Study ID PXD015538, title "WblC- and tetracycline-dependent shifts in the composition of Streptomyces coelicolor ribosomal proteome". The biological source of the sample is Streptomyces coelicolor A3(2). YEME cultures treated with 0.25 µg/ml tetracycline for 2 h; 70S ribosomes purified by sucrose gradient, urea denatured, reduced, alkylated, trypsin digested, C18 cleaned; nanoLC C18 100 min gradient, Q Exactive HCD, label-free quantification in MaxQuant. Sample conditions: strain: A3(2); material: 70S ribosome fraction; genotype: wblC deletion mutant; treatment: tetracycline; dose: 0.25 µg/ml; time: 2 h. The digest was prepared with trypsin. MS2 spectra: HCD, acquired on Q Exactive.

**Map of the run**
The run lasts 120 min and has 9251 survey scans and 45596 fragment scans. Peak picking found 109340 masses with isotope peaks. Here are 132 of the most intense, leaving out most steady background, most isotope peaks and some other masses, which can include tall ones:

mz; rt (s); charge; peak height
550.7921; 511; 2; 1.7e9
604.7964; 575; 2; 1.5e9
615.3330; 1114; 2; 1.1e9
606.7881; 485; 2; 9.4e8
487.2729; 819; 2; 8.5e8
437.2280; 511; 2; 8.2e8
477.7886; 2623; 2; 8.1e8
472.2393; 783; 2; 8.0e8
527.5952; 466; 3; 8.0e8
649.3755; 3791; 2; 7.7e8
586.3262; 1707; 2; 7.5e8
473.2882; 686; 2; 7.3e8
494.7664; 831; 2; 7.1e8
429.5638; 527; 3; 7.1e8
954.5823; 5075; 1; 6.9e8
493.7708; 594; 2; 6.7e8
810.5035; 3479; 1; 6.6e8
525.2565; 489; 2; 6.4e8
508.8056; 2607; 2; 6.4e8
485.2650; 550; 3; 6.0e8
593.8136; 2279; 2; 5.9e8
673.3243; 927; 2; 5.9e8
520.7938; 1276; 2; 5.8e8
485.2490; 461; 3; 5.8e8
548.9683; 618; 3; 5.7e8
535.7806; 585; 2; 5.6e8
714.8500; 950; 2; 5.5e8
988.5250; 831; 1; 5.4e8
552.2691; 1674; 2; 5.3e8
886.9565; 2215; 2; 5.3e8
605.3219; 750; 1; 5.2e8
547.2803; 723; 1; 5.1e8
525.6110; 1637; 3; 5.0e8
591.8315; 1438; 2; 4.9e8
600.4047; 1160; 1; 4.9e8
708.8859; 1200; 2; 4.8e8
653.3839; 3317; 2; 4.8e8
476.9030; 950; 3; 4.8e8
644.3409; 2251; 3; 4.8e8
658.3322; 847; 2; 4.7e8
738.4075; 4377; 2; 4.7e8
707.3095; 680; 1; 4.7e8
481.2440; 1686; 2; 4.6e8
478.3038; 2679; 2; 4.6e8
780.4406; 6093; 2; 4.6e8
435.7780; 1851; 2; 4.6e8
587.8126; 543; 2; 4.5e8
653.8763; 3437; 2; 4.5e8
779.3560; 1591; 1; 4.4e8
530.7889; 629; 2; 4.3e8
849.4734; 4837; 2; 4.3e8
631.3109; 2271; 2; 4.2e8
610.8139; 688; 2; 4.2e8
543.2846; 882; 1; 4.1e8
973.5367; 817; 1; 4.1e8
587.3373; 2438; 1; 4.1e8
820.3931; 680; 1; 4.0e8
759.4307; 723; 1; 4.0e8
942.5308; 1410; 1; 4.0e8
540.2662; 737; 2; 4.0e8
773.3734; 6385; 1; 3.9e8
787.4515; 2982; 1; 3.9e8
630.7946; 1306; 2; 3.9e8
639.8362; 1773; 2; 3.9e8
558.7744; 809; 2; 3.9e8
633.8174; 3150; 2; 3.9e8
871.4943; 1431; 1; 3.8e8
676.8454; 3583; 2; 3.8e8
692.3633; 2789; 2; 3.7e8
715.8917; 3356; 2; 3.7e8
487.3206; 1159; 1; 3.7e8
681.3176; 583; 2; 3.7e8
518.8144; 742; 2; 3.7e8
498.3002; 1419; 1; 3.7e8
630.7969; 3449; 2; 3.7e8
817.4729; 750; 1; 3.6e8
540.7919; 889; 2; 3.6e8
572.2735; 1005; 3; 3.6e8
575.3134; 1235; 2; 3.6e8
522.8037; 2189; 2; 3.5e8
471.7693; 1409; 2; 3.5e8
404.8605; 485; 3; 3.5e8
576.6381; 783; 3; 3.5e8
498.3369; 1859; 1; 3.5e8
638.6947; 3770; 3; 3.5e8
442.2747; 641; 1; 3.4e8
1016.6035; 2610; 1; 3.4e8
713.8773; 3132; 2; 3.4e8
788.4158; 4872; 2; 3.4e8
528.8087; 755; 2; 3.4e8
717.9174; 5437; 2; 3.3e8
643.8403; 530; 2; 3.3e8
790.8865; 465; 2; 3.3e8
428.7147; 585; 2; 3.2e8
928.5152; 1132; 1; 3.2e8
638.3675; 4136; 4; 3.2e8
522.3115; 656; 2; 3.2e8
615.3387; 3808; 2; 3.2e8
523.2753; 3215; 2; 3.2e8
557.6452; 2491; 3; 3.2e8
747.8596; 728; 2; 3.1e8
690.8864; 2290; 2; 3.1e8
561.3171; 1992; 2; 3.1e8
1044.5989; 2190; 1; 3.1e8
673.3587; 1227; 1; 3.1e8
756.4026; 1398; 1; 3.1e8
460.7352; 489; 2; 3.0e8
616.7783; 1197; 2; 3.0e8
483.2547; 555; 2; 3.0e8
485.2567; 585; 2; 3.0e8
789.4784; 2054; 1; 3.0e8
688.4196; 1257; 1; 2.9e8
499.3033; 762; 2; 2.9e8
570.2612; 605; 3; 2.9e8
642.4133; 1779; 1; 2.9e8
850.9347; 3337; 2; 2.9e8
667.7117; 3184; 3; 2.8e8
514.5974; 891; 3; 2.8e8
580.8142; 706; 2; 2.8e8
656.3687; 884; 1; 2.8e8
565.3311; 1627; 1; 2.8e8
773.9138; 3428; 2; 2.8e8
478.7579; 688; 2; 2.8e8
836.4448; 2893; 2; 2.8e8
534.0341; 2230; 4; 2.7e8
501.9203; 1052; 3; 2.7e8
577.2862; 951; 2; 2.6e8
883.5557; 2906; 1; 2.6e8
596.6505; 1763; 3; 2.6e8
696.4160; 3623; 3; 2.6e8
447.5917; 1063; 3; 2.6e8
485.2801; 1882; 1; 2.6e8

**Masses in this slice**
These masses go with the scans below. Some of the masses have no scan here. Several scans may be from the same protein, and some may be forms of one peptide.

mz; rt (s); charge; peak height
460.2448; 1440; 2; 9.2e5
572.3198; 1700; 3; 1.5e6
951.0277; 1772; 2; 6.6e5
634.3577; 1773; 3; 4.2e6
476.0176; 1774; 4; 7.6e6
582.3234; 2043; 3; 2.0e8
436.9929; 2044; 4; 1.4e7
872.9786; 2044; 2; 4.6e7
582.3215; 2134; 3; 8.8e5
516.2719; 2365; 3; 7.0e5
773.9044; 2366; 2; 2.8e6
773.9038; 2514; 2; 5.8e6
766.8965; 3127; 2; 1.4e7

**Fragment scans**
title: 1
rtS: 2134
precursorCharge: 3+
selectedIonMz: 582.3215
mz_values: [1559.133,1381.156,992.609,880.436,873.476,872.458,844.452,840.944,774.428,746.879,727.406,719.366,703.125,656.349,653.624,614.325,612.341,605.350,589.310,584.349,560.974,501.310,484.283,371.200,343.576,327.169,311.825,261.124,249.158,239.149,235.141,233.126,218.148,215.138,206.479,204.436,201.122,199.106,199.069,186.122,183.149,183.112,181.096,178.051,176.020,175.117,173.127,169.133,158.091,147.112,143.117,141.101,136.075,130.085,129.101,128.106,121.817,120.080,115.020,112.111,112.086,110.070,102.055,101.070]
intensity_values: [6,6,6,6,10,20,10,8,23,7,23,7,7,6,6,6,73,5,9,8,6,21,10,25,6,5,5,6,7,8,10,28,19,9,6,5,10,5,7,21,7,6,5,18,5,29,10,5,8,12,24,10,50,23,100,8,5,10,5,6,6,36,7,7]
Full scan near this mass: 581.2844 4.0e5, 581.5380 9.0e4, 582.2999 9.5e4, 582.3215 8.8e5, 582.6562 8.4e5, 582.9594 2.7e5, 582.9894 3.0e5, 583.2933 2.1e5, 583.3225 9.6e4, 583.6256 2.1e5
Shortlist: {"VRDLQPYVGKELEAK": "confident"}
From: Small ribosomal subunit protein bS1 (rpsA, Q9S2K5)
Ion assignments:
147.11 → y1
218.15 → y2
589.31 → y5
774.43 → y7
371.20 → b3
484.28 → b4
612.34 → b5
872.46 → b7
129.10 → y1-H2O
130.09 → y1-NH3
201.12 → y2-NH3
239.15 → b2-NH3
120.08 → b2-NH3++
584.35 → a5
101.07 → immonium Q
102.06 → immonium E
112.09 → immonium R-NH3
136.08 → immonium Y

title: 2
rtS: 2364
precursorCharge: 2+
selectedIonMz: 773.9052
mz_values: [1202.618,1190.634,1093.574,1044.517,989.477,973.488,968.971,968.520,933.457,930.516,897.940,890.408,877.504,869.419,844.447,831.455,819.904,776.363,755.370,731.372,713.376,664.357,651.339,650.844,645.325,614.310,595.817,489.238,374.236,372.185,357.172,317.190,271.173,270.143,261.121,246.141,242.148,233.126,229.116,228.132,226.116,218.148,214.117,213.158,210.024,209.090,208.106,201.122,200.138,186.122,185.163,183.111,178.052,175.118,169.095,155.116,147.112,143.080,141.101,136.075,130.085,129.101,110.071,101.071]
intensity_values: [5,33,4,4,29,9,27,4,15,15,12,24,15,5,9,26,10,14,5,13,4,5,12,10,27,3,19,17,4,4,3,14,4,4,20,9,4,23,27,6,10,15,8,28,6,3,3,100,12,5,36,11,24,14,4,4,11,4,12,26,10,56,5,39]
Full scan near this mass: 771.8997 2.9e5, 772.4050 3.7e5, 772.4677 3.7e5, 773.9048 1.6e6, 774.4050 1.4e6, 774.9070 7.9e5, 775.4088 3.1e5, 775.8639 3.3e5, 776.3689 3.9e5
Shortlist: {"DLQPYVGK[Carbamidomethyl]ELEAK": "possible", "DLQPYVGKELE[Carbamidomethyl]AK": "unlikely", "DLQPYVGKE[Carbamidomethyl]LEAK": "unlikely"}
These differ only in where the modification sits.
From: Small ribosomal subunit protein bS1 (rpsA, Q9S2K5), if the peptide is right
Ion assignments, assuming the first:
147.11 → y1
218.15 → y2
831.46 → y7
930.52 → y8
1093.57 → y9
1190.63 → y10
595.82 → y10++
229.12 → b2
357.17 → b3
129.10 → y1-H2O
130.09 → y1-NH3
200.14 → y2-H2O
650.84 → y11-H2O++
651.34 → y11-NH3++
755.37 → b7-H2O
201.12 → a2
372.19 → GK[Carbamidomethyl]E internal
101.07 → immonium Q
136.08 → immonium Y

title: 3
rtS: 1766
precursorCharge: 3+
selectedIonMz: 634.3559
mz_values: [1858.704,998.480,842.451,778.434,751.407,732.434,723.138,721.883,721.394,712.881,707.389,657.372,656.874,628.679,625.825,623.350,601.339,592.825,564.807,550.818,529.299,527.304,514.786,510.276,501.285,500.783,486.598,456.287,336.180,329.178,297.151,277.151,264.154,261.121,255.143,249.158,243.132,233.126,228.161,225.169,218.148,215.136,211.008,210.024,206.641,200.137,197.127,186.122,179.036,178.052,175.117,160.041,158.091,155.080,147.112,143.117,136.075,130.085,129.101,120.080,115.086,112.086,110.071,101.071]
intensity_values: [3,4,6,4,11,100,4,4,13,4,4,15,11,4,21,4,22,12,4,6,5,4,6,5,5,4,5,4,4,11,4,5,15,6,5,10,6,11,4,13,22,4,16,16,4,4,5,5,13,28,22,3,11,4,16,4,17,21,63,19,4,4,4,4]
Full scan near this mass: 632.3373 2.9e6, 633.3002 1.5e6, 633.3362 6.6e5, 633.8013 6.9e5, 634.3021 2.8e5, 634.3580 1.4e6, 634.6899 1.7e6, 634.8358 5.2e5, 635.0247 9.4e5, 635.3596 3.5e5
Compared with scan 1, this peptide measures about 156.10 Da heavier. Recurring here: scan 1's y1 and y2. Shifted by that mass: that scan's b3 to 527.30 (b4 here).
Shortlist: {"RVRDLQPYVGKELEAK": "confident"}
From: Small ribosomal subunit protein bS1 (rpsA, Q9S2K5)
Ion assignments:
147.11 → y1
218.15 → y2
206.64 → b3++
527.30 → b4
264.15 → b4++
514.79 → b8++
592.83 → b10++
656.87 → b11++
721.39 → b12++
842.45 → b14++
129.10 → y1-H2O
130.09 → y1-NH3
200.14 → y2-H2O
329.18 → y3-H2O
120.08 → b2-NH3++
510.28 → b4-NH3
712.88 → b12-NH3++
628.68 → p-NH3+++
101.07 → immonium Q
112.09 → immonium R-NH3
136.08 → immonium Y
657.37 → b11++ isotope

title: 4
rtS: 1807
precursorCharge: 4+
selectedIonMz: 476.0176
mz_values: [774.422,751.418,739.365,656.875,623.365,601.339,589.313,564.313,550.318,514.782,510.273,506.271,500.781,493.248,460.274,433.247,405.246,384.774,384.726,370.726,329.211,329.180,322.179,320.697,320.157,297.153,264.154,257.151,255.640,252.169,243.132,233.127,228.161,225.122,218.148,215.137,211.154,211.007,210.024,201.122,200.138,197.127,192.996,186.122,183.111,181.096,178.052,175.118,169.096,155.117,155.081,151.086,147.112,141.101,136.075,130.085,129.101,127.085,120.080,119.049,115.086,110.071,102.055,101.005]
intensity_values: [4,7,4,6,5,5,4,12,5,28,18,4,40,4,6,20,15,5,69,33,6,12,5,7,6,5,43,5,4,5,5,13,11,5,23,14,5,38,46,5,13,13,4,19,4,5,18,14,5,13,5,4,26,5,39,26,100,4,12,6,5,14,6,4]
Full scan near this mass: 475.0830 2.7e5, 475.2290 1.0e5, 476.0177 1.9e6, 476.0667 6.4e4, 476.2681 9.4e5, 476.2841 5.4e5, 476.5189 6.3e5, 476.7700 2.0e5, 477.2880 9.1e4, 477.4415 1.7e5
Same neutral mass as scan 3, in a different charge state. Shared peaks include that scan's b4++, b8++, b11++, y1 and y2.
Shortlist: {"RVRDLQPYVGKELEAK": "confident"}
From: Small ribosomal subunit protein bS1 (rpsA, Q9S2K5)
Ion assignments:
147.11 → y1
218.15 → y2
460.27 → y4
589.31 → y5
774.42 → y7
264.15 → b4++
320.70 → b5++
384.73 → b6++
433.25 → b7++
514.78 → b8++
564.31 → b9++
656.88 → b11++
129.10 → y1-H2O
130.09 → y1-NH3
200.14 → y2-H2O
201.12 → y2-NH3
329.18 → y3-H2O
120.08 → b2-NH3++
510.27 → b4-NH3
255.64 → b4-NH3++
623.37 → b5-NH3
751.42 → b6-NH3
506.27 → b8-NH3++
186.12 → GK internal
215.14 → EL-CO internal
225.12 → EL-H2O internal
243.13 → EL internal
320.16 → YVG internal
102.06 → immonium E
136.08 → immonium Y

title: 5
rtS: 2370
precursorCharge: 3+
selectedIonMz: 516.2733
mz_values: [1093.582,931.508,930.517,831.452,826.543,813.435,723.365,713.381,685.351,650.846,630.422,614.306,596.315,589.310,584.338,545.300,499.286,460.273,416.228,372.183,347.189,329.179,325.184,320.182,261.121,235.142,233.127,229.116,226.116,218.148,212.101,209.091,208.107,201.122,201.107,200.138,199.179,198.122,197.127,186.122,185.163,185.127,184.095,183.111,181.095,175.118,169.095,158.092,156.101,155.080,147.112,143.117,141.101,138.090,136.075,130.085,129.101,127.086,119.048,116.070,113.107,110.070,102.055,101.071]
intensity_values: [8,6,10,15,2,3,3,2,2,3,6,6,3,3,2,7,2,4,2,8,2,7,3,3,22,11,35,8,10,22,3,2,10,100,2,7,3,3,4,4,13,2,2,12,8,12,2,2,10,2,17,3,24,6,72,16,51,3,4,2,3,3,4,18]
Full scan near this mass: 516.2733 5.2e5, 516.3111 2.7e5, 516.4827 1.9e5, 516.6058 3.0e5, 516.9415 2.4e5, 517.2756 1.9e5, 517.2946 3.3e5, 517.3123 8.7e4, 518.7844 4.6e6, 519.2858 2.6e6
Relative to scan 1, this peptide measures about 198.14 Da lighter. Shared peaks include scan 1's y1, y2 and y5.
Shortlist: {"DLQPYVGK[Carbamidomethyl]ELEAK": "likely"}
From: Small ribosomal subunit protein bS1 (rpsA, Q9S2K5), if the peptide is right
Ion assignments:
147.11 → y1
218.15 → y2
347.19 → y3
460.27 → y4
589.31 → y5
831.45 → y7
416.23 → y7++
930.52 → y8
1093.58 → y9
229.12 → b2
129.10 → y1-H2O
130.09 → y1-NH3
200.14 → y2-H2O
813.44 → y7-H2O
650.85 → y11-H2O++
201.12 → a2
329.18 → a3
198.12 → QP-CO internal
226.12 → QP internal
233.13 → PY-CO internal
261.12 → PY internal
372.18 → GK[Carbamidomethyl]E internal
101.07 → immonium Q
102.06 → immonium E
136.08 → immonium Y

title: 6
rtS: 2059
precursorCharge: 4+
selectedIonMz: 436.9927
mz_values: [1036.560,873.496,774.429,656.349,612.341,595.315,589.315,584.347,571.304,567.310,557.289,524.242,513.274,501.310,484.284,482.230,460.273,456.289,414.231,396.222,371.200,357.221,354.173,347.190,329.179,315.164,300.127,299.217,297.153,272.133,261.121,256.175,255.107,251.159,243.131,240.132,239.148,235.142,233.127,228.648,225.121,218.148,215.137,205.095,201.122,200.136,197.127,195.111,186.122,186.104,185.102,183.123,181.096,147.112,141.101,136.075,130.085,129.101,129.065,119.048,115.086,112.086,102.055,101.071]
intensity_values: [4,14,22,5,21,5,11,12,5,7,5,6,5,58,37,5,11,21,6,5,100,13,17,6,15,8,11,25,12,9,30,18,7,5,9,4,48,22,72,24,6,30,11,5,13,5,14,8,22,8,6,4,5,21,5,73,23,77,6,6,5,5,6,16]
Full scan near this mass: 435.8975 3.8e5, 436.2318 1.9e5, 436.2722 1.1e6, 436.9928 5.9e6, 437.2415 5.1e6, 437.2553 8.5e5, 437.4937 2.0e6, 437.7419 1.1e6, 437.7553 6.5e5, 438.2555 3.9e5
Same neutral mass as scan 1, at another charge. The peaks in common include scan 1's b3, b4, b5, y1, y2, y5 and y7.
Shortlist: {"VRDLQPYVGKELEAK": "confident"}
From: Small ribosomal subunit protein bS1 (rpsA, Q9S2K5)
Ion assignments:
147.11 → y1
218.15 → y2
347.19 → y3
460.27 → y4
589.32 → y5
774.43 → y7
873.50 → y8
1036.56 → y9
567.31 → y10++
256.18 → b2
371.20 → b3
186.10 → b3++
484.28 → b4
612.34 → b5
129.10 → y1-H2O
130.09 → y1-NH3
200.14 → y2-H2O
201.12 → y2-NH3
329.18 → y3-H2O
571.30 → y5-H2O
239.15 → b2-NH3
354.17 → b3-NH3
595.32 → b5-NH3
456.29 → a4
584.35 → a5
186.12 → GK internal
215.14 → EL-CO internal
225.12 → EL-H2O internal
233.13 → PY-CO internal
243.13 → EL internal
261.12 → PY internal
272.13 → RD internal
297.15 → GKE-H2O internal
315.16 → GKE internal
414.23 → VGKE internal
513.27 → RDLQ internal
101.07 → immonium Q
102.06 → immonium E
112.09 → immonium R-NH3
136.08 → immonium Y

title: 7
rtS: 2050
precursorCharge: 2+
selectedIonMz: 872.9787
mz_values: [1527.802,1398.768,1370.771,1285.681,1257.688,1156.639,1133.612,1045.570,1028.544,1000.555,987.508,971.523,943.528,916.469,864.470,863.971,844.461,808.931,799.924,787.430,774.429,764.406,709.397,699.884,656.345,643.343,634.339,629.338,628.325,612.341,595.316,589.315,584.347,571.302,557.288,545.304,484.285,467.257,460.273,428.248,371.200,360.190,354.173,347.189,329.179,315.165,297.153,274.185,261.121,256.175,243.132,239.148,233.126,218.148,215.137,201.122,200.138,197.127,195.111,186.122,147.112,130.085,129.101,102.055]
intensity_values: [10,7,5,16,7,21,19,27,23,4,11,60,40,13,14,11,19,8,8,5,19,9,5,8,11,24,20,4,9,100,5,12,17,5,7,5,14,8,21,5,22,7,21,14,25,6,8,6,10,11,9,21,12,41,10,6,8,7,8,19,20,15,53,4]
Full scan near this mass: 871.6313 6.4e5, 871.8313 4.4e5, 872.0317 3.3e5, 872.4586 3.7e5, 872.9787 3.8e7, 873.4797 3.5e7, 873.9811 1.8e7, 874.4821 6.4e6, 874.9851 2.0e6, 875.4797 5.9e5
Same neutral mass as scan 1, at another charge. Shared peaks include that scan's b3, b4, b5, y1, y2, y5 and y7.
Shortlist: {"VRDLQPYVGKELEAK": "confident"}
From: Small ribosomal subunit protein bS1 (rpsA, Q9S2K5)
Ion assignments:
147.11 → y1
218.15 → y2
347.19 → y3
460.27 → y4
589.32 → y5
774.43 → y7
1133.61 → y10
256.18 → b2
371.20 → b3
484.29 → b4
612.34 → b5
709.40 → b6
971.52 → b8
1028.54 → b9
1156.64 → b10
1285.68 → b11
643.34 → b11++
1398.77 → b12
699.88 → b12++
1527.80 → b13
764.41 → b13++
799.92 → b14++
129.10 → y1-H2O
130.09 → y1-NH3
200.14 → y2-H2O
201.12 → y2-NH3
329.18 → y3-H2O
571.30 → y5-H2O
428.25 → y8-H2O++
239.15 → b2-NH3
354.17 → b3-NH3
467.26 → b4-NH3
595.32 → b5-NH3
634.34 → b11-H2O++
584.35 → a5
943.53 → a8
1000.56 → a9
1257.69 → a11
1370.77 → a12
863.97 → p-H2O++
864.47 → p-NH3++
186.12 → GK internal
215.14 → EL-CO internal
233.13 → PY-CO internal
243.13 → EL internal
261.12 → PY internal
297.15 → GKE-H2O internal
315.17 → GKE internal
360.19 → PYV internal
545.30 → PYVGK internal
102.06 → immonium E

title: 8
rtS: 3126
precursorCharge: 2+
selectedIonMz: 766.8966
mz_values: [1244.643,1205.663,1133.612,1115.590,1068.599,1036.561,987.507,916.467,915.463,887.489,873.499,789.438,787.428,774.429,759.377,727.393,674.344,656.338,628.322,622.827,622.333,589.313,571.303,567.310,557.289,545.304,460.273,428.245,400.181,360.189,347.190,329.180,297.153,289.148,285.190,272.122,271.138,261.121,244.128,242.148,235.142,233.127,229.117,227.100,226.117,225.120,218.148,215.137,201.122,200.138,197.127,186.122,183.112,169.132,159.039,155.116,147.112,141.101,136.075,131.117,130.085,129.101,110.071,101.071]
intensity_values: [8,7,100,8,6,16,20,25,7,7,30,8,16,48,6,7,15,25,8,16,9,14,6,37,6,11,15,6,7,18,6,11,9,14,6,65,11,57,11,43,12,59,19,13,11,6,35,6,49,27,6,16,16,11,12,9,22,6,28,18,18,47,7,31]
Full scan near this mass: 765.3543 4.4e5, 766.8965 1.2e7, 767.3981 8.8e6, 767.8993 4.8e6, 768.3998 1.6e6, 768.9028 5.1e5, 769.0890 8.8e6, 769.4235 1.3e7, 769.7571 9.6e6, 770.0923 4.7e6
Compared with scan 6, this peptide measures about 212.16 Da lighter. Shared peaks include scan 6's y2, y3, y4, y5, y7, y8, y9 and y10++. Moved by the same mass: scan 6's b3 to 159.04 (b1 here), b4 to 272.12 (b2 here), b5 to 400.18 (b3 here).
Shortlist: {"[Carbamyl]-DLQPYVGKELEAK": "probable"}
From: Small ribosomal subunit protein bS1 (rpsA, Q9S2K5)
Ion assignments:
147.11 → y1
218.15 → y2
347.19 → y3
460.27 → y4
589.31 → y5
774.43 → y7
873.50 → y8
1036.56 → y9
1133.61 → y10
567.31 → y10++
159.04 → b1
272.12 → b2
400.18 → b3
129.10 → y1-H2O
130.09 → y1-NH3
200.14 → y2-H2O
201.12 → y2-NH3
329.18 → y3-H2O
571.30 → y5-H2O
428.25 → y8-H2O++
1244.64 → y11-NH3
622.33 → y11-H2O++
622.83 → y11-NH3++
244.13 → a2
186.12 → GK internal
226.12 → QP internal
233.13 → PY-CO internal
242.15 → LQ internal
261.12 → PY internal
285.19 → VGK internal
360.19 → PYV internal
545.30 → PYVGK internal
674.34 → PYVGKE internal
101.07 → immonium Q
136.08 → immonium Y

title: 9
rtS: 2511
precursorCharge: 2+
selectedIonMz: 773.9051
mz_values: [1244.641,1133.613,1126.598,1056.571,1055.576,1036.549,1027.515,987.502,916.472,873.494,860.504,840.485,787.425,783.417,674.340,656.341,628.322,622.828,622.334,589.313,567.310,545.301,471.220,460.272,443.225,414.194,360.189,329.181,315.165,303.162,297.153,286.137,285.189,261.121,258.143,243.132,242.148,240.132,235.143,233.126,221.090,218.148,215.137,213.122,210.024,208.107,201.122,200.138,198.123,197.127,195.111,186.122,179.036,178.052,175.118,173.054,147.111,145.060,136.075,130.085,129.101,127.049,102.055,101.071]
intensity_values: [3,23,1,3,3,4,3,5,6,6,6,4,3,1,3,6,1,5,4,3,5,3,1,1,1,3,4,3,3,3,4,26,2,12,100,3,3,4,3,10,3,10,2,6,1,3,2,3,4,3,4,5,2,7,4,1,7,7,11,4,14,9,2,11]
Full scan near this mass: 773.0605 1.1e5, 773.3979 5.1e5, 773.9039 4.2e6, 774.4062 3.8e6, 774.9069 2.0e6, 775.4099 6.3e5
Relative to scan 8, this peptide measures about 14.02 Da heavier. Shared peaks include that scan's y1, y2, y4, y5, y8, y9, y10 and y10++. Shifted by that mass: scan 8's b1 to 173.05, b2 to 286.14, b3 to 414.19.
Shortlist: {"[Carbamidomethyl]-DLQPYVGKELEAK": "likely", "D[Carbamidomethyl]LQPYVGKELEAK": "unlikely"}
These differ only in where the modification sits.
From: Small ribosomal subunit protein bS1 (rpsA, Q9S2K5)
Ion assignments, assuming the first:
147.11 → y1
218.15 → y2
460.27 → y4
589.31 → y5
873.49 → y8
1036.55 → y9
1133.61 → y10
567.31 → y10++
173.05 → b1
286.14 → b2
414.19 → b3
129.10 → y1-H2O
130.09 → y1-NH3
200.14 → y2-H2O
201.12 → y2-NH3
329.18 → y3-H2O
1244.64 → y11-NH3
622.33 → y11-H2O++
622.83 → y11-NH3++
145.06 → a1
258.14 → a2
186.12 → GK internal
215.14 → EL-CO internal
233.13 → PY-CO internal
242.15 → LQ internal
243.13 → EL internal
261.12 → PY internal
285.19 → VGK internal
297.15 → GKE-H2O internal
315.17 → GKE internal
360.19 → PYV internal
545.30 → PYVGK internal
674.34 → PYVGKE internal
101.07 → immonium Q
102.06 → immonium E
136.08 → immonium Y

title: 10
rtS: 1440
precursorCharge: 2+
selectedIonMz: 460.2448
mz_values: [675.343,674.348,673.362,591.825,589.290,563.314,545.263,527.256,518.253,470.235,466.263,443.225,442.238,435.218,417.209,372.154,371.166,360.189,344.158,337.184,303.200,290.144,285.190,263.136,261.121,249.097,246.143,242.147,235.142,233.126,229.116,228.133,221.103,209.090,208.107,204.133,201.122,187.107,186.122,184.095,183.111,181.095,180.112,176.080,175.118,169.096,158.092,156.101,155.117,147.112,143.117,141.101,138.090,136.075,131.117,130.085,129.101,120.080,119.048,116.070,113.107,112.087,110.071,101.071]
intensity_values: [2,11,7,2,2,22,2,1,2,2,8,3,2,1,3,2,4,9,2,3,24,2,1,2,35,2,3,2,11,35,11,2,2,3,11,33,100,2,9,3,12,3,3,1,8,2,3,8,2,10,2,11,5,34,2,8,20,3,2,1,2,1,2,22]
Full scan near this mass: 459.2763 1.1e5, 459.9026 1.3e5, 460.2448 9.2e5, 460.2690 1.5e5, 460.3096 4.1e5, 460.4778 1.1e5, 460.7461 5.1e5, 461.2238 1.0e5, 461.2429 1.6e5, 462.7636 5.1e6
Shortlist: {"DLQPYVGK": "confident"}
From: Small ribosomal subunit protein bS1 (rpsA, Q9S2K5)
Ion assignments:
147.11 → y1
204.13 → y2
303.20 → y3
466.26 → y4
563.31 → y5
229.12 → b2
129.10 → y1-H2O
130.09 → y1-NH3
186.12 → y2-H2O
187.11 → y2-NH3
285.19 → y3-H2O
674.35 → y6-NH3
201.12 → a2
233.13 → PY-CO internal
235.14 → YV-CO internal
242.15 → LQ internal
261.12 → PY internal
263.14 → YV internal
360.19 → PYV internal
417.21 → PYVG internal
101.07 → immonium Q
136.08 → immonium Y

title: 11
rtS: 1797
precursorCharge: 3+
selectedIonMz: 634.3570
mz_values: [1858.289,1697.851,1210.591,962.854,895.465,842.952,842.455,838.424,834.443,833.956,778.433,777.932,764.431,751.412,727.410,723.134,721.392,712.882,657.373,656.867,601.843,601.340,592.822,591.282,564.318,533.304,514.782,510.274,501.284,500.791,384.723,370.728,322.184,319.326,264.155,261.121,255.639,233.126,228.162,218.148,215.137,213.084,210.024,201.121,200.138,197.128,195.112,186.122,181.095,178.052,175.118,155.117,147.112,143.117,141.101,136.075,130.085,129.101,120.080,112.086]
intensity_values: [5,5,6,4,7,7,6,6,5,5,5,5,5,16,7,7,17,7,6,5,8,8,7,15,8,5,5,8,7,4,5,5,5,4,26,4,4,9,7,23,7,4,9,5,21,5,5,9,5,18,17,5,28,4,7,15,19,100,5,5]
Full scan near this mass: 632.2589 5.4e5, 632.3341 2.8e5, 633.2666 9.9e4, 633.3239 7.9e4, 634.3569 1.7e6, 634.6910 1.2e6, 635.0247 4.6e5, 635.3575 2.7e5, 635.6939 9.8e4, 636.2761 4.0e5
The same precursor as scan 3. The peaks in common include that scan's b4++, b8++, b10++, b11++, b12++, b14++, y1 and y2.
Shortlist: {"RVRDLQPYVGKELEAK": "confident"}
From: Small ribosomal subunit protein bS1 (rpsA, Q9S2K5)
Ion assignments:
147.11 → y1
218.15 → y2
264.16 → b4++
384.72 → b6++
514.78 → b8++
564.32 → b9++
592.82 → b10++
656.87 → b11++
721.39 → b12++
777.93 → b13++
842.46 → b14++
129.10 → y1-H2O
130.09 → y1-NH3
200.14 → y2-H2O
201.12 → y2-NH3
120.08 → b2-NH3++
510.27 → b4-NH3
255.64 → b4-NH3++
751.41 → b6-NH3
712.88 → b12-NH3++
833.96 → b14-NH3++
112.09 → immonium R-NH3
136.08 → immonium Y
657.37 → b11++ isotope
778.43 → b13++ isotope
842.95 → b14++ isotope

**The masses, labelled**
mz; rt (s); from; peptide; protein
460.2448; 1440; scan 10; DLQPYVGK; rpsA
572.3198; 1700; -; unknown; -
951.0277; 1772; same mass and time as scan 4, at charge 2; RVRDLQPYVGKELEAK; rpsA
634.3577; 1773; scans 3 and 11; RVRDLQPYVGKELEAK; rpsA
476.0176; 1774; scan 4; RVRDLQPYVGKELEAK; rpsA
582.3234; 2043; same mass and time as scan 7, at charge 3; VRDLQPYVGKELEAK; rpsA
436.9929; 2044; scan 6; VRDLQPYVGKELEAK; rpsA
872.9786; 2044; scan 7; VRDLQPYVGKELEAK; rpsA
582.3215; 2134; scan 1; VRDLQPYVGKELEAK; rpsA
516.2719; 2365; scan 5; DLQPYVGK[Carbamidomethyl]ELEAK (uncertain); rpsA, if the peptide is right
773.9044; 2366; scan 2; DLQPYVGK[Carbamidomethyl]ELEAK (uncertain); rpsA, if the peptide is right
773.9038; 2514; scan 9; [Carbamidomethyl]-DLQPYVGKELEAK (site uncertain); rpsA
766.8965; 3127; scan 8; [Carbamyl]-DLQPYVGKELEAK; rpsA

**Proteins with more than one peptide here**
- Scans 1, 3, 4, 6, 7, 8, 9, 10 and 11: 4 peptides of Small ribosomal subunit protein bS1 (rpsA, Q9S2K5). These scans cover residues 160-175 of its 502 residues. Scans 2 and 5 may belong here too.